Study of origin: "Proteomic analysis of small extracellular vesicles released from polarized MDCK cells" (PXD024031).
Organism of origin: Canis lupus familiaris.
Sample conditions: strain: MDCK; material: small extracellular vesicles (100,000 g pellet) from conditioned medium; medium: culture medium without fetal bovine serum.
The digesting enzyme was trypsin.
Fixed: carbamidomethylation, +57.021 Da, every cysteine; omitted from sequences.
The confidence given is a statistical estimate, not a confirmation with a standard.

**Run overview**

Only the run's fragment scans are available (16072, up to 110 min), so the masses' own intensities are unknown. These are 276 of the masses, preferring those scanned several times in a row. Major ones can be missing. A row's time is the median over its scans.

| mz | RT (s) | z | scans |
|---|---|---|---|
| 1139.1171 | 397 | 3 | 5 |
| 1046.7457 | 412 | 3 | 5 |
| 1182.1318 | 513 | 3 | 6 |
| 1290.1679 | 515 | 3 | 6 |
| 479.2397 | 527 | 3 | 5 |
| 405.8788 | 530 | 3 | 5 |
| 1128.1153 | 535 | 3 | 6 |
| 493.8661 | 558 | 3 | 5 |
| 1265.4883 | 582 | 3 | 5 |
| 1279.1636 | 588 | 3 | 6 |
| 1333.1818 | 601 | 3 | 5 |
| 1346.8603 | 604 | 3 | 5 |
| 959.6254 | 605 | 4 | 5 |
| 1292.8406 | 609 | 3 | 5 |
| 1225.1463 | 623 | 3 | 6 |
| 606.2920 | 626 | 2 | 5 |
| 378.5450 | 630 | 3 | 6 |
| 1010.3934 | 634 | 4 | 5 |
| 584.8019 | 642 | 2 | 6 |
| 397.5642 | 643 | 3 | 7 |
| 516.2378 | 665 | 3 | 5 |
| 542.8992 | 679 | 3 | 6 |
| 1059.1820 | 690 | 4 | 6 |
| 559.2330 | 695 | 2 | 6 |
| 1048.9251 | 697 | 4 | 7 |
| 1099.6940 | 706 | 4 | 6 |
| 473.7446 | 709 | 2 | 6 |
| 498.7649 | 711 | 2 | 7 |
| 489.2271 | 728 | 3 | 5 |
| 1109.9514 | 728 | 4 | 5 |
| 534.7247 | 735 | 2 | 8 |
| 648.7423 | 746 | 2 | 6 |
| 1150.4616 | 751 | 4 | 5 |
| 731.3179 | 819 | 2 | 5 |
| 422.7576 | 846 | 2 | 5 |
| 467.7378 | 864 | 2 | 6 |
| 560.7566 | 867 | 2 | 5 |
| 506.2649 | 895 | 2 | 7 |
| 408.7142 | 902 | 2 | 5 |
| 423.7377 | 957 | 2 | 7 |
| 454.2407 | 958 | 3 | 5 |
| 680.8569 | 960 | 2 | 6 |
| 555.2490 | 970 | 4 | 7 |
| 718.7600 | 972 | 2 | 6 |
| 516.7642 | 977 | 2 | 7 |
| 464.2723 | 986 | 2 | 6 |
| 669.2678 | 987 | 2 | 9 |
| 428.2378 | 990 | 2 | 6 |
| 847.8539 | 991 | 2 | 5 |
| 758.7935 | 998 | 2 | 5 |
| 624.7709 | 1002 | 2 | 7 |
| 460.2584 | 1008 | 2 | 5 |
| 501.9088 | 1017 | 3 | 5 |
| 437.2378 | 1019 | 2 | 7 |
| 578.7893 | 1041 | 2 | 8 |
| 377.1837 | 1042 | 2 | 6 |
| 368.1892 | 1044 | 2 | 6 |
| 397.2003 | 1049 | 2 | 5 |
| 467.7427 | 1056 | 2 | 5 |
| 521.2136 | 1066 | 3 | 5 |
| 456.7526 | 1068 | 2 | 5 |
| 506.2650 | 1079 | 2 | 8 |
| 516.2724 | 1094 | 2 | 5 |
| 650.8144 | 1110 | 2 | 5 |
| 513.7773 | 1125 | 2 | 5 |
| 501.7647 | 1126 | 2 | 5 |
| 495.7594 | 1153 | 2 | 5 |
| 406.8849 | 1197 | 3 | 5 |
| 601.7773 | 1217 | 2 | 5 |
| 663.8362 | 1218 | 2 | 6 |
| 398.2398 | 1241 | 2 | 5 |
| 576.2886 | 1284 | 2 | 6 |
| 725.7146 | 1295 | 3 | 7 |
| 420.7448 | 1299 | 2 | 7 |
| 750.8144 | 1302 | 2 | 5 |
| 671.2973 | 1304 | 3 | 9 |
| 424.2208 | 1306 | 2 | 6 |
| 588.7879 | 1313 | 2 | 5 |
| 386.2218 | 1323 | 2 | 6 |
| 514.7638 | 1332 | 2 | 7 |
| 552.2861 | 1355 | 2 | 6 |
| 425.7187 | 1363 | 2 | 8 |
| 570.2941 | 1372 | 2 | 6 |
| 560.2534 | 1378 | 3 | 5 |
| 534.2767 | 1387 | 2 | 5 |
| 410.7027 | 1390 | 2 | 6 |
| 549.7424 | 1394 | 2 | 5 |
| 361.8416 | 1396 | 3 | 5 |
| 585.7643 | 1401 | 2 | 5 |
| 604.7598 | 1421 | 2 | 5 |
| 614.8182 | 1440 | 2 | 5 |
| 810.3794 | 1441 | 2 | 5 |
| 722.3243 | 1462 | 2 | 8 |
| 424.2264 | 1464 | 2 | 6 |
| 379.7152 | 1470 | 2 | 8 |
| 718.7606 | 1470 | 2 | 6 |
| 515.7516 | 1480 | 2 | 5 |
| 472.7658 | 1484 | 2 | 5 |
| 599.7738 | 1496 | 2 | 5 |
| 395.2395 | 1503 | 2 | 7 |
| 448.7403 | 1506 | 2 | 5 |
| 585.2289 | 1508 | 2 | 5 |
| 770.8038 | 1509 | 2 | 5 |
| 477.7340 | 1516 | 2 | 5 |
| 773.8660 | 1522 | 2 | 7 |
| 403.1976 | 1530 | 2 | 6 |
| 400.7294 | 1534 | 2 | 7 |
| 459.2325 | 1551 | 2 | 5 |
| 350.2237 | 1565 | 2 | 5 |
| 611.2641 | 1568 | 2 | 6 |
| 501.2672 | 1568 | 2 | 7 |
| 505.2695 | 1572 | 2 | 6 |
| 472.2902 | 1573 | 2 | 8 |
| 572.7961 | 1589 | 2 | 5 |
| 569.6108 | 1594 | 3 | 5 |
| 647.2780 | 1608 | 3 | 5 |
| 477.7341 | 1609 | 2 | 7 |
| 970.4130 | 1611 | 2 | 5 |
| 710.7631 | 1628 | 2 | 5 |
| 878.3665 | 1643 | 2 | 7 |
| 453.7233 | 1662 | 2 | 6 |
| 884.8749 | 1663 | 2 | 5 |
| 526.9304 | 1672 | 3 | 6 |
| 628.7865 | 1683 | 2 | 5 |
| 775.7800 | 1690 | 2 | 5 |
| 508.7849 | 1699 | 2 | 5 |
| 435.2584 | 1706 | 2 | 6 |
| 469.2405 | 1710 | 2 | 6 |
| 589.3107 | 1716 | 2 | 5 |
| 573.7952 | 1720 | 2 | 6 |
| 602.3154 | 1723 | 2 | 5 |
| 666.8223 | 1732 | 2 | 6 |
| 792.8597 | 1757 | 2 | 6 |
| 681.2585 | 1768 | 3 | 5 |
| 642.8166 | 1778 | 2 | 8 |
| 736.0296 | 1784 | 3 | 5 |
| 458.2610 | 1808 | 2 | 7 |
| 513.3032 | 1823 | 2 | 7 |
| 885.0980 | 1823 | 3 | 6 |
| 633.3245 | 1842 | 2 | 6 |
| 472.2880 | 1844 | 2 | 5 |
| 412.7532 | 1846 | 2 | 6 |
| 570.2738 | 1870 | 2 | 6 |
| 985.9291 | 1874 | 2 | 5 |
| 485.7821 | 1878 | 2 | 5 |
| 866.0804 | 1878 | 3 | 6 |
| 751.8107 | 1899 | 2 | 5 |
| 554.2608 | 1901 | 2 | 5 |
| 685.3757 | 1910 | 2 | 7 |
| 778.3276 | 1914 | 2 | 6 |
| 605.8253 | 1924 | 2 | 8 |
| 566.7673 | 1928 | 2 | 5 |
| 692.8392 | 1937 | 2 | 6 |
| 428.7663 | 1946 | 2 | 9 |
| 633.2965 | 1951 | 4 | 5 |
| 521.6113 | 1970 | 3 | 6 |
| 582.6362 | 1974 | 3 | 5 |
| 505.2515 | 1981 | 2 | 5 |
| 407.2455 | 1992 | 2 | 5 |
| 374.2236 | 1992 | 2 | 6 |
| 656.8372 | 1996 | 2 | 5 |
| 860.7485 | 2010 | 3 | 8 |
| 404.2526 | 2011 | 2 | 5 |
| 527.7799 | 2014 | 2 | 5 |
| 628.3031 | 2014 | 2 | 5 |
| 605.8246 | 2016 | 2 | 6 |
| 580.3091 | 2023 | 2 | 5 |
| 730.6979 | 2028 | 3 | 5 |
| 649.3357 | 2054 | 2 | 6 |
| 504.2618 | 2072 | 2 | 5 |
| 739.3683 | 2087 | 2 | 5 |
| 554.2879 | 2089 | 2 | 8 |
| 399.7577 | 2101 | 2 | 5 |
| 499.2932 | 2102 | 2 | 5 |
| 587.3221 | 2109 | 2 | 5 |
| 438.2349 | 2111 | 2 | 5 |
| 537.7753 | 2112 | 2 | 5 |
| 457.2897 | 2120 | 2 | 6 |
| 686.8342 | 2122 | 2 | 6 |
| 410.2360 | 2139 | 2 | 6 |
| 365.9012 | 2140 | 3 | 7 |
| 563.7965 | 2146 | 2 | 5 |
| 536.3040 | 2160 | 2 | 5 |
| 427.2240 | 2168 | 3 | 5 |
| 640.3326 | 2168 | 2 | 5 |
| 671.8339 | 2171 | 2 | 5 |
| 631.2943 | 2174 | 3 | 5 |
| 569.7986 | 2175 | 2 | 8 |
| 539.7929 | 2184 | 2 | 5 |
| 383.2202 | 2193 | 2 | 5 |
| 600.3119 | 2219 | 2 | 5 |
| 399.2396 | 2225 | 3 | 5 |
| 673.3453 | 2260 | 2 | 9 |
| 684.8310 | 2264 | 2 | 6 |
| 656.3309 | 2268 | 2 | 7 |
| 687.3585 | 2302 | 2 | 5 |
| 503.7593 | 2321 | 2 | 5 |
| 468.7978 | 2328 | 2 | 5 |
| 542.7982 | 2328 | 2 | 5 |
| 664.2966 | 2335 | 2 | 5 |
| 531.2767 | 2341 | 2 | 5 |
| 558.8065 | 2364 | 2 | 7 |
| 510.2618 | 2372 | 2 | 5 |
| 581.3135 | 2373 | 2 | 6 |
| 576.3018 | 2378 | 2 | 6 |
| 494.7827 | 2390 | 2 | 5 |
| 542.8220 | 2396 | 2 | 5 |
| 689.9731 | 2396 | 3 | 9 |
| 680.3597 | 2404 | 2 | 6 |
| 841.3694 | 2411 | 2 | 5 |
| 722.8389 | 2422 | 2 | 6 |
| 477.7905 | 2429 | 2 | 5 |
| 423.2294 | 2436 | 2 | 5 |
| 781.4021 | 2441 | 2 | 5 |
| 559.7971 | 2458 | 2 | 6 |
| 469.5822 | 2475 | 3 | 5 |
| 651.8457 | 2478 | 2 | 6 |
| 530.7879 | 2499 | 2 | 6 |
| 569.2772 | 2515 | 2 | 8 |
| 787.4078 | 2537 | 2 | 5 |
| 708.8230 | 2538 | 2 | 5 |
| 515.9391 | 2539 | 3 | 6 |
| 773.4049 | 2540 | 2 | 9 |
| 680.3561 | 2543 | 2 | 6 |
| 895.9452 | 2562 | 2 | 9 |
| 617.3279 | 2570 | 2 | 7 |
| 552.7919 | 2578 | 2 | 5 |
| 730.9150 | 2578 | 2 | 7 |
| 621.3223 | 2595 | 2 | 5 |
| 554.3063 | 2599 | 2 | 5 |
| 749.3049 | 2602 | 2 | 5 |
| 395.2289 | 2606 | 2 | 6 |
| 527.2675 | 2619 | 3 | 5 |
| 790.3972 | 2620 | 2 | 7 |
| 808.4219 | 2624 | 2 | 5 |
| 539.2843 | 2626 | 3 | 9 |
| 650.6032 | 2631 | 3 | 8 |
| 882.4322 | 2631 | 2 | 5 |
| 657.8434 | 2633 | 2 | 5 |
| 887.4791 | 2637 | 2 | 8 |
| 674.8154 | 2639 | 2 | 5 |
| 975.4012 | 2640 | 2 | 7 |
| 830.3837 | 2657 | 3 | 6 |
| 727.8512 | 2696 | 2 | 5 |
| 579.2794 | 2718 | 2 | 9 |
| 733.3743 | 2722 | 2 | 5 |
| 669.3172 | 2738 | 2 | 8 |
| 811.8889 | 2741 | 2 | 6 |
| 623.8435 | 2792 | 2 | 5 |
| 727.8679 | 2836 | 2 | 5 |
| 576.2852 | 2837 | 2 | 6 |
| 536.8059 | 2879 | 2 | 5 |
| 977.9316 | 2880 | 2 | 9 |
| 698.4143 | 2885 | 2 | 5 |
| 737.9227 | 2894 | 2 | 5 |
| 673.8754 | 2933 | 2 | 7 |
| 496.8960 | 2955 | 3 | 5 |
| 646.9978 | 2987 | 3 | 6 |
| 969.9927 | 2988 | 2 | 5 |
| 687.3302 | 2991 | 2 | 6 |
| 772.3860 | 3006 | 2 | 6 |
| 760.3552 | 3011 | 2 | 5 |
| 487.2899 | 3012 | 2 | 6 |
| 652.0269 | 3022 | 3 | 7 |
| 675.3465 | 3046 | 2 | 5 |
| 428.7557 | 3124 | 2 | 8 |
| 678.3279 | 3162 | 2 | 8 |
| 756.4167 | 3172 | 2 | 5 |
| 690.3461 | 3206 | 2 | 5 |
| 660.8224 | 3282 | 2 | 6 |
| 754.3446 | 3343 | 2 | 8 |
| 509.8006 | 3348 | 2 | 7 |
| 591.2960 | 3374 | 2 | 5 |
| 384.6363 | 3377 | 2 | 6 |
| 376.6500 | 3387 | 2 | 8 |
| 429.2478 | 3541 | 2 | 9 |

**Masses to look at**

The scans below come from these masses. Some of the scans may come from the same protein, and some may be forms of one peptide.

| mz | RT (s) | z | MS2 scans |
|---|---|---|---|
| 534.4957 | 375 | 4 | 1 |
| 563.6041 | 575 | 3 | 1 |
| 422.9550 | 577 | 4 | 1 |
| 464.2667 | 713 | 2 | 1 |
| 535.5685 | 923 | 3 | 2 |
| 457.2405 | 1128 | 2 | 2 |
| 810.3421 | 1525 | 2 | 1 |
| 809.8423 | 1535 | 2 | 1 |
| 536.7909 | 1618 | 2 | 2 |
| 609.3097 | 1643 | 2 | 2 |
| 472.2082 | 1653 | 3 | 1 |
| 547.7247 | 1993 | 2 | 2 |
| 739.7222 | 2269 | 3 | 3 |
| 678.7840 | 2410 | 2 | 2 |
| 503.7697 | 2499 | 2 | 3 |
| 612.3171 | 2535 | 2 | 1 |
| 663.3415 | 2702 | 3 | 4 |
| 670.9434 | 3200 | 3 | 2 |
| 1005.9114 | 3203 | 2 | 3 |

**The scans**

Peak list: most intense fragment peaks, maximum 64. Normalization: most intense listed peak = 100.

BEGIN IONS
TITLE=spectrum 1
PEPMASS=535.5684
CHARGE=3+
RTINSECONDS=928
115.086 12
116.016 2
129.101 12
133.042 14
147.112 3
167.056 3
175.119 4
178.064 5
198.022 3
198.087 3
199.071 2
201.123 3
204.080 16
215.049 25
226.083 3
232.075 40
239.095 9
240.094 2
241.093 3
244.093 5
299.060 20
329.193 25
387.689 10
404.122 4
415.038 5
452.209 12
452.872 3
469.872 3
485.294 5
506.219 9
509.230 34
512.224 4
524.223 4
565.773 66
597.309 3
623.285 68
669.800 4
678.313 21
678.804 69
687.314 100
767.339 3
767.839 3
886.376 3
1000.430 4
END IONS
Identified fragments: y1 = 175.119; y3 = 329.193; y4 = 485.294; y6²⁺ = 387.689; y7²⁺ = 452.209; y8²⁺ = 509.230; y9²⁺ = 565.773; y10²⁺ = 623.285; y11²⁺ = 687.314; b2 = 232.075; y5-NH3 = 597.309; y7-NH3 = 886.376; y8-NH3 = 1000.430; y11-H2O²⁺ = 678.313; y11-NH3²⁺ = 678.804; a2 = 204.080; internal QD = 244.093; internal CQD = 404.122; imm C(cam) = 133.042
Ranked matches:
  ACQDINECERPGR - 0.99

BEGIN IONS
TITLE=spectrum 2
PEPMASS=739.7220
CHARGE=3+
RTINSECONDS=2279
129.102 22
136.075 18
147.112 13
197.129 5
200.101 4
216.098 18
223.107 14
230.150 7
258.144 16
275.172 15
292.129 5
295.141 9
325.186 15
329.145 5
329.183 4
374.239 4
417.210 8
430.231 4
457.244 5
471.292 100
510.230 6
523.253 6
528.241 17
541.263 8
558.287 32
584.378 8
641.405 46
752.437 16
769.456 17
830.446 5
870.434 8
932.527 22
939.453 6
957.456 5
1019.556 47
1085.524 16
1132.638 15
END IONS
Identified fragments: y1 = 147.112; y2 = 275.172; y3 = 374.239; y4 = 471.292; y5 = 584.378; y6 = 641.405; y7 = 769.456; y8 = 932.527; y9 = 1019.556; y10 = 1132.638; y15²⁺ = 830.446; b2 = 230.150; b4 = 430.231; b5 = 558.287; b8 = 870.434; b9 = 957.456; b10 = 1085.524; y1-H2O = 129.102; y2-NH3 = 258.144; y7-NH3 = 752.437; b5-NH3 = 541.263; b9-H2O = 939.453; internal PV = 197.129; internal AQ = 200.101; internal SQ = 216.098; internal YQ = 292.129; internal PVQ = 325.186; internal EAQ = 329.145; internal KEA = 329.183; internal KEAQ = 457.244; internal PSQSQ = 528.241; imm Y = 136.075
Ranked matches:
  TKEAQPSQSQISYQGLPVQK - 0.99

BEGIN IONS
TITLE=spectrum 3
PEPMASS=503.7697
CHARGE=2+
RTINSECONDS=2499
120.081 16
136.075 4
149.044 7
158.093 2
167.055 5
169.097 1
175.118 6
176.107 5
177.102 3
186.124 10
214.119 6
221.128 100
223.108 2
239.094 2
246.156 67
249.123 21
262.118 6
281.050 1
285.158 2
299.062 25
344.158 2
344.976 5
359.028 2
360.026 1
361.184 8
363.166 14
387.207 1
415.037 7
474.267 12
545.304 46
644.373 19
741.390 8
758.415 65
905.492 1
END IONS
Identified fragments: y1 = 175.118; y2 = 246.156; y3 = 361.184; y4 = 474.267; y5 = 545.304; y6 = 644.373; y7 = 758.415; y8 = 905.492; b2 = 249.123; b3 = 363.166; y1-NH3 = 158.093; y3-NH3 = 344.158; y7-NH3 = 741.390; a2 = 221.128; internal NV-CO = 186.124; internal NV = 214.119; internal FN = 262.118; internal NVA = 285.158; imm F = 120.081
Ranked matches:
  TFNVALDAR - 0.99

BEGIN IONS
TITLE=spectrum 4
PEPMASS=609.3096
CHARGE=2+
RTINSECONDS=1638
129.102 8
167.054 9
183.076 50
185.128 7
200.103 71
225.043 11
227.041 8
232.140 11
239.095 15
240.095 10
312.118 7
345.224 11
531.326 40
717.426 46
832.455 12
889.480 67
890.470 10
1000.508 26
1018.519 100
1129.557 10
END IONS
Identified fragments: y2 = 232.140; y3 = 345.224; y5 = 531.326; y7 = 717.426; y8 = 832.455; y9 = 889.480; y10 = 1018.519; b2 = 200.103; y10-H2O = 1000.508; y11-NH3 = 1129.557; b2-NH3 = 183.076; b3-NH3 = 312.118
Ranked matches:
  AQEGDSVSVIGR - 0.99

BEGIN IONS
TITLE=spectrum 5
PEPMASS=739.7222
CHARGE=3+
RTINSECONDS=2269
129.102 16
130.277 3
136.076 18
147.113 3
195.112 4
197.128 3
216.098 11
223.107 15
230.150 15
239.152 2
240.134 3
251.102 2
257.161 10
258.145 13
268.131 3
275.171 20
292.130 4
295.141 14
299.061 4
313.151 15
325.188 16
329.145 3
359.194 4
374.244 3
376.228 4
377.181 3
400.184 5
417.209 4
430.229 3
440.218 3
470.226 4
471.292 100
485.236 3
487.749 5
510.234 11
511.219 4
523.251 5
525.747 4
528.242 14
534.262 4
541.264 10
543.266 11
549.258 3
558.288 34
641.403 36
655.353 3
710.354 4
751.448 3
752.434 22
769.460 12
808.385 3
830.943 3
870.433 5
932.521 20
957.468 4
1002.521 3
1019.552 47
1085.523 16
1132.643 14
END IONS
The same precursor as scan 2 and at about the same time. Shared peaks include scan 2's y2, y3, y4, y6, y7, y8, y9 and y10.
Identified fragments: y1 = 147.113; y2 = 275.171; y3 = 374.244; y4 = 471.292; y6 = 641.403; y7 = 769.460; y8 = 932.521; y9 = 1019.552; y10 = 1132.643; b2 = 230.150; b3 = 359.194; b4 = 430.229; b5 = 558.288; b8 = 870.433; b9 = 957.468; b10 = 1085.523; b10²⁺ = 543.266; y1-H2O = 129.102; y2-H2O = 257.161; y2-NH3 = 258.145; y7-NH3 = 752.434; y9-NH3 = 1002.521; b5-NH3 = 541.264; b9-H2O²⁺ = 470.226; b10-H2O²⁺ = 534.262; b15-H2O²⁺ = 808.385; internal PV = 197.128; internal SQ = 216.098; internal SY-CO = 223.107; internal SY = 251.102; internal YQ = 292.130; internal QPS-H2O = 295.141; internal QPS = 313.151; internal PVQ = 325.188; internal EAQ = 329.145; internal PSQS = 400.184; internal PSQSQ = 528.242; imm Y = 136.076
Ranked matches:
  TKEAQPSQSQISYQGLPVQK - 0.99

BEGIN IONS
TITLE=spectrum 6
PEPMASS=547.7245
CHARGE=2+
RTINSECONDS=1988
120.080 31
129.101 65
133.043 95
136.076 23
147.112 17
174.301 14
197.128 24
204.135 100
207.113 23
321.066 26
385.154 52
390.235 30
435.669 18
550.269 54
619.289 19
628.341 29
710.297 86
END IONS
Identified fragments: y1 = 147.112; y2 = 204.135; y4 = 390.235; y5 = 550.269; y6 = 710.297; y7²⁺ = 435.669; b3 = 385.154; y1-H2O = 129.101; b2-H2O = 207.113; a2 = 197.128; internal CC = 321.066; imm C(cam) = 133.043
Ranked matches:
  [Gln->pyro-Glu]-QLCCCSVGK - 0.99

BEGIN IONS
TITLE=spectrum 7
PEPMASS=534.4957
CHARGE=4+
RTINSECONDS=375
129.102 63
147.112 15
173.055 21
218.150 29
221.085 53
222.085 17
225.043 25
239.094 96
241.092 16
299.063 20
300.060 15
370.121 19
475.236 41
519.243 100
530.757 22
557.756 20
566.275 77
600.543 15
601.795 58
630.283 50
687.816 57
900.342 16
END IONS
Identified fragments: y1 = 147.112; y2 = 218.150; y5 = 519.243; b10²⁺ = 530.757; b11²⁺ = 566.275; b12²⁺ = 601.795; b14²⁺ = 687.816; y1-H2O = 129.102; b11-NH3²⁺ = 557.756; internal GD = 173.055
Ranked matches:
  SSSKDSRPSQAAGDNQGDEAK - 0.90

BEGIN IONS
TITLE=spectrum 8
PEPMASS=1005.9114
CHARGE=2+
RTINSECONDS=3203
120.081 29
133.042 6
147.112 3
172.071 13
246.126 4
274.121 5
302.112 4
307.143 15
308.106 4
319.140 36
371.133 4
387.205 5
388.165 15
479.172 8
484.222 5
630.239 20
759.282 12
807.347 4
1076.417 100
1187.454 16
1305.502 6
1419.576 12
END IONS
Identified fragments: y1 = 147.112; y2 = 307.143; y4 = 630.239; y5 = 759.282; y8 = 1076.417; y11 = 1419.576; b2 = 172.071; b3 = 319.140; b4 = 479.172; b7 = 807.347; y9-NH3 = 1187.454; b3-NH3 = 302.112; internal CL-CO = 246.126; internal CL = 274.121; internal FC = 308.106; internal CLN = 388.165; imm F = 120.081; imm C(cam) = 133.042
Ranked matches:
  NGFCLNTQPGYECYCK - 0.99

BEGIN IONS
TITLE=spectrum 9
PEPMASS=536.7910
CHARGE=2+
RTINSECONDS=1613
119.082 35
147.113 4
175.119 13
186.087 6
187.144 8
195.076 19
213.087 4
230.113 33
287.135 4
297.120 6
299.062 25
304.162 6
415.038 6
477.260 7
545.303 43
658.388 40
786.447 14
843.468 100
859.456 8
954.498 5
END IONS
Identified fragments: y1 = 175.119; y2 = 304.162; y5 = 545.303; y6 = 658.388; y7 = 786.447; y8 = 843.468; b2 = 230.113; b3 = 287.135; y9-NH3 = 954.498; y9-H2O²⁺ = 477.260; b2-NH3 = 213.087; internal QG = 186.087
Ranked matches:
  TQGQLGALER - 0.99

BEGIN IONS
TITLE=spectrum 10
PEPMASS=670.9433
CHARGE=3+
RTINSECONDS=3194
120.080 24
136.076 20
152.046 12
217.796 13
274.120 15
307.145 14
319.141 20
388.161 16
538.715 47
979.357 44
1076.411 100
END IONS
The same neutral mass as scan 8, at another charge and at about the same time. Recurring here: that scan's b3, y2 and y8.
Identified fragments: y2 = 307.145; y7 = 979.357; y8 = 1076.411; y8²⁺ = 538.715; b3 = 319.141; imm F = 120.080; imm Y = 136.076
Ranked matches:
  NGFCLNTQPGYECYCK - 0.90

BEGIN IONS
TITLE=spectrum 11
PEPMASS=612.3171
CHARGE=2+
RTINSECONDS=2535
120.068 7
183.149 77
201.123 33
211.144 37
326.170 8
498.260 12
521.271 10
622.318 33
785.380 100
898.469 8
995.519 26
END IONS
Identified fragments: y5 = 521.271; y6 = 622.318; y7 = 785.380; y8 = 898.469; y9 = 995.519; y9²⁺ = 498.260; b3 = 326.170; a2 = 201.123; internal LP-CO = 183.149; internal LP = 211.144
Ranked matches:
  DLPIYTTSASR - 0.99

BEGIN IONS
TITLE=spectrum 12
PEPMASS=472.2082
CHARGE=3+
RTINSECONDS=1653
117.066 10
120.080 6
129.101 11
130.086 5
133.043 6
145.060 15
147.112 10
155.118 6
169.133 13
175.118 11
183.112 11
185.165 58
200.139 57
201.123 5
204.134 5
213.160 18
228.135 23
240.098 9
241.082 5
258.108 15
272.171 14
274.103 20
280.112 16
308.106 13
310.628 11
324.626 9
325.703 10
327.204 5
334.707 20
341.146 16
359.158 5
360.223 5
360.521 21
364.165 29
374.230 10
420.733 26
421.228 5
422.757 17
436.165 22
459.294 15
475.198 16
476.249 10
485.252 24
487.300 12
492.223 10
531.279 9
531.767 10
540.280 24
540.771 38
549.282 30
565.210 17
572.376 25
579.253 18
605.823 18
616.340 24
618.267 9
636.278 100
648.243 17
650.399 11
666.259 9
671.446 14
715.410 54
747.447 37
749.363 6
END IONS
Identified fragments: y1 = 147.112; y2 = 204.134; y3 = 364.165; y4 = 492.223; y5 = 579.253; y6 = 636.278; y7 = 749.363; b2 = 308.106; b3 = 436.165; b4 = 565.210; b5 = 666.259; y1-H2O = 129.101; y1-NH3 = 130.086; y4-NH3 = 475.198; y6-H2O = 618.267; b5-H2O = 648.243; a1 = 133.043; a2 = 280.112; internal QET-H2O = 341.146; internal QET = 359.158; imm F = 120.080
Ranked matches:
  CFQETIGSQCGK - 0.99

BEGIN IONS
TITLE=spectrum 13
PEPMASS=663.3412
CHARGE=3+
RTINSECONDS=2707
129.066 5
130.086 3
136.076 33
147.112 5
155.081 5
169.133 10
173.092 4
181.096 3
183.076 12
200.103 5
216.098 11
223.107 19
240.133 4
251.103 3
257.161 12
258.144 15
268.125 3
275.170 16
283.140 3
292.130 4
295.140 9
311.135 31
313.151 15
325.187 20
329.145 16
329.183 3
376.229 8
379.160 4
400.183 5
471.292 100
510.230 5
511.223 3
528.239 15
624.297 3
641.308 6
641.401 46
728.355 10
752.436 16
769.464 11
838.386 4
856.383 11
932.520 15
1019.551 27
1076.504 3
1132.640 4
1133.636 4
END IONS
Against scan 2, the neutral mass is about 229.14 Da lighter. Recurring here: that scan's y1, y2, y4, y6, y7, y8, y9 and y10. Moved by the same mass: that scan's b5 to 329.145 (b3 here), b10 to 856.383 (b8 here).
Identified fragments: y1 = 147.112; y2 = 275.170; y4 = 471.292; y6 = 641.401; y7 = 769.464; y8 = 932.520; y9 = 1019.551; y10 = 1132.640; b3 = 329.145; b8 = 856.383; y1-NH3 = 130.086; y2-H2O = 257.161; y2-NH3 = 258.144; y7-NH3 = 752.436; b2-H2O = 183.076; b3-H2O = 311.135; a2 = 173.092; internal AQ = 200.103; internal SQ = 216.098; internal SY-CO = 223.107; internal SY = 251.103; internal YQ = 292.130; internal QPS-H2O = 295.140; internal QPS = 313.151; internal PVQ = 325.187; internal SQI = 329.183; internal SYQ = 379.160; internal PSQS = 400.183; internal PSQSQ = 528.239; imm Y = 136.076; y10+i = 1133.636
Ranked matches:
  EAQPSQSQISYQGLPVQK - 0.99

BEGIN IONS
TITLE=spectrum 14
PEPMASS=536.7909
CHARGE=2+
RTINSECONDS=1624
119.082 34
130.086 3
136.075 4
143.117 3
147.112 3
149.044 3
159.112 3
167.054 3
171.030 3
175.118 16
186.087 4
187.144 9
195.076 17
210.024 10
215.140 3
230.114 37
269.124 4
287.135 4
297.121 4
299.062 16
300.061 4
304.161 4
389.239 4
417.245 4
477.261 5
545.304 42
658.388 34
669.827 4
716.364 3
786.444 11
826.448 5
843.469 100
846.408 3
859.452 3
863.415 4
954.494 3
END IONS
The same precursor as scan 9 and at about the same time. The peaks in common include scan 9's b2, b3, y1, y2, y5, y6, y7 and y8.
Identified fragments: y1 = 175.118; y2 = 304.161; y3 = 417.245; y5 = 545.304; y6 = 658.388; y7 = 786.444; y8 = 843.469; b2 = 230.114; b3 = 287.135; y8-NH3 = 826.448; y9-NH3 = 954.494; y9-H2O²⁺ = 477.261; b3-H2O = 269.124; internal QG = 186.087
Ranked matches:
  TQGQLGALER - 0.99

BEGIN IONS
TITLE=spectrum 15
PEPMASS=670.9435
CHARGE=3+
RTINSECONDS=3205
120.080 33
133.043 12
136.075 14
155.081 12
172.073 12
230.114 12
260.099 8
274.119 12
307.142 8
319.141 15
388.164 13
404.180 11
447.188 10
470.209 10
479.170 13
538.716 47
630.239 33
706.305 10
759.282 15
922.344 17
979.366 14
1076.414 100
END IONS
Same neutral mass as scan 8, in a different charge state and at about the same time. Shared peaks include that scan's b2, b3, b4, y2, y4, y5 and y8.
Identified fragments: y2 = 307.142; y3 = 470.209; y4 = 630.239; y5 = 759.282; y6 = 922.344; y7 = 979.366; y8 = 1076.414; y8²⁺ = 538.716; b2 = 172.073; b3 = 319.141; b4 = 479.170; b6 = 706.305; internal PG = 155.081; internal TQ = 230.114; internal CLN = 388.164; internal PGYE = 447.188; imm F = 120.080; imm C(cam) = 133.043; imm Y = 136.075
Ranked matches:
  NGFCLNTQPGYECYCK - 0.99

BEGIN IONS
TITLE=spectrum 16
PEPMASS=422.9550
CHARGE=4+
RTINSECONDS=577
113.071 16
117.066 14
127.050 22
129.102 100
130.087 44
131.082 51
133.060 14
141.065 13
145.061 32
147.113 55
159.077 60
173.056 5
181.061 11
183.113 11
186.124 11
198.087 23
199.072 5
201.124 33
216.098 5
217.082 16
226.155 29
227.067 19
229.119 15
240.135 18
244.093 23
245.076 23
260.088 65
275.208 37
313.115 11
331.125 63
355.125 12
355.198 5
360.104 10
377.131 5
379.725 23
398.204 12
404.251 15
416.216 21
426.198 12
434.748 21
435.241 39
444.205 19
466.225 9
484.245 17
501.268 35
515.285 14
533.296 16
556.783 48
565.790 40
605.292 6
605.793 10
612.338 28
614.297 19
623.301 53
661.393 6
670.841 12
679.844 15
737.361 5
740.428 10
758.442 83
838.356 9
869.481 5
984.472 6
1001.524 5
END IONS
Identified fragments: y1 = 147.113; y2 = 275.208; y3 = 404.251; y4 = 533.296; y5 = 661.393; y6 = 758.442; y6²⁺ = 379.725; y8 = 1001.524; y8²⁺ = 501.268; y9²⁺ = 565.790; y10²⁺ = 623.301; y11²⁺ = 679.844; y12²⁺ = 737.361; b2 = 159.077; b3 = 216.098; b4 = 331.125; b5 = 444.205; y1-H2O = 129.102; y1-NH3 = 130.087; y4-H2O = 515.285; y6-H2O = 740.428; y7-NH3 = 869.481; y7-H2O²⁺ = 434.748; y7-NH3²⁺ = 435.241; y9-H2O²⁺ = 556.783; y10-H2O²⁺ = 614.297; y11-H2O²⁺ = 670.841; b2-H2O = 141.065; b3-H2O = 198.087; b4-H2O = 313.115; b5-H2O = 426.198; a2 = 131.082; a5 = 416.216; internal SG-CO = 117.066; internal SG-H2O = 127.050; internal SG = 145.061; internal GD = 173.056; internal DL-CO = 201.124; internal DE-CO = 217.082; internal PK = 226.155; internal DE-H2O = 227.067; internal DL = 229.119; internal DQ = 244.093; internal DE = 245.076; internal SGD = 260.088; internal PKE = 355.198; internal DED = 360.104; internal PKEEK = 612.338
Ranked matches:
  ASGDLDEDQPKEEKK - 0.99

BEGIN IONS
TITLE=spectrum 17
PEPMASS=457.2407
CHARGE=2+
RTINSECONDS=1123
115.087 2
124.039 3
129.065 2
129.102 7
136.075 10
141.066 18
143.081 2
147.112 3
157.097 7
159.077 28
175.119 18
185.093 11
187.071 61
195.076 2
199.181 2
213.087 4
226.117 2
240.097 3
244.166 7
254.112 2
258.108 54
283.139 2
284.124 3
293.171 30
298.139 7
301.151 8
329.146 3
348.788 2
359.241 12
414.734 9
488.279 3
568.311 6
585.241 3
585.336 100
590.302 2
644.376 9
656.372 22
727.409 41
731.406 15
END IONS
Identified fragments: y1 = 175.119; y3 = 359.241; y4 = 488.279; y5 = 585.336; y5²⁺ = 293.171; y6 = 656.372; y7 = 727.409; b2 = 187.071; b3 = 258.108; b4 = 329.146; y5-NH3 = 568.311; b3-H2O = 240.097; a2 = 159.077; a4 = 301.151; internal AA-CO = 115.087; internal AA = 143.081; internal APE = 298.139
Ranked matches:
  GEAAPEALR - 0.99

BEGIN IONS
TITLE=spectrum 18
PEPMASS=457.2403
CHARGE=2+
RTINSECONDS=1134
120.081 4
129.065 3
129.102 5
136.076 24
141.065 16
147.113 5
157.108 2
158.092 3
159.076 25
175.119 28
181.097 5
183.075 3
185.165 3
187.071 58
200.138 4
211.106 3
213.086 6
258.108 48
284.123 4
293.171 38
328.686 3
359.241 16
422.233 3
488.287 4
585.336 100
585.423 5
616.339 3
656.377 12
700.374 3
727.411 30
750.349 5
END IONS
Same precursor as scan 17 and at about the same time. Recurring here: scan 17's b3, y1, y3, y4, y5, y5²⁺, y6 and y7.
Identified fragments: y1 = 175.119; y3 = 359.241; y4 = 488.287; y5 = 585.336; y5²⁺ = 293.171; y6 = 656.377; y6²⁺ = 328.686; y7 = 727.411; b2 = 187.071; b3 = 258.108; y1-H2O = 157.108; y1-NH3 = 158.092; a2 = 159.076
Ranked matches:
  GEAAPEALR - 0.99

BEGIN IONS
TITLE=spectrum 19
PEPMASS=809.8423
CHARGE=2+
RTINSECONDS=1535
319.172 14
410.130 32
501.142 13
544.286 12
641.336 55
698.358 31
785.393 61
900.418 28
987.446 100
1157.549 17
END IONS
Identified fragments: y3 = 319.172; y6 = 544.286; y7 = 641.336; y8 = 698.358; y9 = 785.393; y10 = 900.418; y11 = 987.446; y13 = 1157.549; b5-H2O = 501.142
Ranked matches:
  EGDCGLSDSGPPGASGR - 0.99

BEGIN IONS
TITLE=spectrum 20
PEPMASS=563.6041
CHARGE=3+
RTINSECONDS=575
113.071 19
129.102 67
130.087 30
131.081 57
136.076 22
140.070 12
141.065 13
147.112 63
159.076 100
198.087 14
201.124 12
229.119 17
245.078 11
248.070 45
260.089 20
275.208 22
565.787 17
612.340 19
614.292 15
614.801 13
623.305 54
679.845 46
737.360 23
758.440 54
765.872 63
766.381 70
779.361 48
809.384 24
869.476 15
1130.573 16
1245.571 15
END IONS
The same neutral mass as scan 16, in a different charge state and at about the same time. Shared peaks include scan 16's b2, y1, y2, y6, y9²⁺, y10²⁺, y11²⁺ and y12²⁺.
Identified fragments: y1 = 147.112; y2 = 275.208; y6 = 758.440; y9 = 1130.573; y9²⁺ = 565.787; y10²⁺ = 623.305; y11²⁺ = 679.845; y12²⁺ = 737.360; y13²⁺ = 765.872; y14²⁺ = 809.384; b2 = 159.076; y1-H2O = 129.102; y1-NH3 = 130.087; y7-NH3 = 869.476; y10-H2O²⁺ = 614.292; b2-H2O = 141.065; b3-H2O = 198.087; a2 = 131.081; internal DL-CO = 201.124; internal DL = 229.119; internal DE = 245.078; internal SGD = 260.089; internal PKEEK = 612.340; y13²⁺+i = 766.381
Ranked matches:
  ASGDLDEDQPKEEKK - 0.99

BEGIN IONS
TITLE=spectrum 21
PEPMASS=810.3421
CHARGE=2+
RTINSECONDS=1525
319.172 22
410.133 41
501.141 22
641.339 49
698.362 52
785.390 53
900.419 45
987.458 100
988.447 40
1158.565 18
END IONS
Identified fragments: y3 = 319.172; y7 = 641.339; y8 = 698.362; y9 = 785.390; y10 = 900.419; y11 = 987.458; b5-H2O = 501.141
Ranked matches:
  EGDCGLSDSGPPGASGR at M+1 - 0.90

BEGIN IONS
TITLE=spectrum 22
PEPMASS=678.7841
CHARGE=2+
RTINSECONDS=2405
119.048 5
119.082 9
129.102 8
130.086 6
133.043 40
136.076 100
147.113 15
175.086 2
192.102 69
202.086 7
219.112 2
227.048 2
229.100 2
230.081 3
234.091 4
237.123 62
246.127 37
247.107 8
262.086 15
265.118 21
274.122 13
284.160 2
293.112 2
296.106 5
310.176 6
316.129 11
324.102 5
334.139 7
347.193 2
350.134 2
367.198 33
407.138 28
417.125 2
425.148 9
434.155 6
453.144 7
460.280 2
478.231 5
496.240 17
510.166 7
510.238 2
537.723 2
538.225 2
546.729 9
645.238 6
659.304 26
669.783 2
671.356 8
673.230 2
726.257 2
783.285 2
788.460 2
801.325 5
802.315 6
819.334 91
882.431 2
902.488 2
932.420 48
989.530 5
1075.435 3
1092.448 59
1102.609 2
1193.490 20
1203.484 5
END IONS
Identified fragments: y1 = 147.113; y2 = 310.176; y3 = 367.198; y4 = 496.240; y5 = 659.304; y6 = 819.334; y7 = 932.420; y8 = 1092.448; y8²⁺ = 546.729; y9 = 1193.490; b2 = 265.118; b3 = 425.148; y1-H2O = 129.102; y1-NH3 = 130.086; y4-H2O = 478.231; y6-H2O = 801.325; y6-NH3 = 802.315; y8-H2O²⁺ = 537.723; b2-H2O = 247.107; b3-H2O = 407.138; a2 = 237.123; parent-H2O²⁺ = 669.783; internal TC-CO = 234.091; internal CI-CO = 246.127; internal TC = 262.086; internal CI = 274.122; internal YE = 293.112; internal CY-CO = 296.106; internal CY = 324.102; internal YEG = 350.134; internal CIC = 434.155; internal CYE = 453.144; internal CYEG = 510.166; imm C(cam) = 133.043; imm Y = 136.076; y8-H2O²⁺+i = 538.225
Ranked matches:
  YTCICYEGYK - 0.99

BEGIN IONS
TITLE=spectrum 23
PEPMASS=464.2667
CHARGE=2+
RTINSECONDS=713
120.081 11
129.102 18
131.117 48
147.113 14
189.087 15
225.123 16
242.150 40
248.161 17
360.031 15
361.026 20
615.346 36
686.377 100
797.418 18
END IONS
Identified fragments: y1 = 147.113; y2 = 248.161; y6 = 615.346; y7 = 686.377; b2 = 242.150; y1-H2O = 129.102; y8-NH3 = 797.418; b2-NH3 = 225.123
Ranked matches:
  LQANGPVTK - 0.99

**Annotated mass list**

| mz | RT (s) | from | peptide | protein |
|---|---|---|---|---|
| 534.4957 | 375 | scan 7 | SSSKDSRPSQAAGDNQGDEAK | THRAP3 |
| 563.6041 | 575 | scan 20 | ASGDLDEDQPKEEKK | LTBP1 |
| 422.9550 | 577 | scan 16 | ASGDLDEDQPKEEKK | LTBP1 |
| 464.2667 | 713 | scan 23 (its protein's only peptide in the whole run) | LQANGPVTK | NOLC1 (rests on one peptide) |
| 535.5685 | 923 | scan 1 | ACQDINECERPGR | LTBP1 |
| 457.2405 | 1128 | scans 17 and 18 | GEAAPEALR | ANGPTL4 |
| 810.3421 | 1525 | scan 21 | EGDCGLSDSGPPGASGR at M+1 | CPD |
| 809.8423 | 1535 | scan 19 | EGDCGLSDSGPPGASGR | CPD |
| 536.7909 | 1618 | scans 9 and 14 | TQGQLGALER | ANGPTL4 |
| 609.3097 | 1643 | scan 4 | AQEGDSVSVIGR | CPD |
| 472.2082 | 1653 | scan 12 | CFQETIGSQCGK | LTBP1 |
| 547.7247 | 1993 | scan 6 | [Gln->pyro-Glu]-QLCCCSVGK | LTBP1 |
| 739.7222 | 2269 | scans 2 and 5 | TKEAQPSQSQISYQGLPVQK | LTBP1 |
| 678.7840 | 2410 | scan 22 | YTCICYEGYK | LTBP1 |
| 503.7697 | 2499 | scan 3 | TFNVALDAR | LTBP1 |
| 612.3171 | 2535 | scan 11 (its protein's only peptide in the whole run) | DLPIYTTSASR | ZDHHC20 (rests on one peptide) |
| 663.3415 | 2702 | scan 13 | EAQPSQSQISYQGLPVQK | LTBP1 |
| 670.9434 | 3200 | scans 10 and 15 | NGFCLNTQPGYECYCK | LTBP1 |
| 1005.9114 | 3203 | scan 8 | NGFCLNTQPGYECYCK | LTBP1 |

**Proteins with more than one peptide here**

- Scans 1, 2, 3, 5, 6, 8, 10, 12, 13, 15, 16, 20 and 22: 9 peptides of Latent-transforming growth factor beta-binding protein 1 (LTBP1, A0A8P0SBA8). These scans cover residues 52-60, 500-519, 548-559, 689-697, 885-894, 1188-1200, 1320-1334 and 1425-1440 of its 1708 residues.
- Scans 4, 19 and 21: 2 peptides of Carboxypeptidase D (CPD, A0A8I3NHY5). These scans cover residues 192-208 and 614-625 of its 1378 residues.
- Scans 9, 14, 17 and 18: 2 peptides of Angiopoietin like 4 (ANGPTL4, A0A8C0NFB0). These scans cover residues 62-71 and 100-108 of its 411 residues.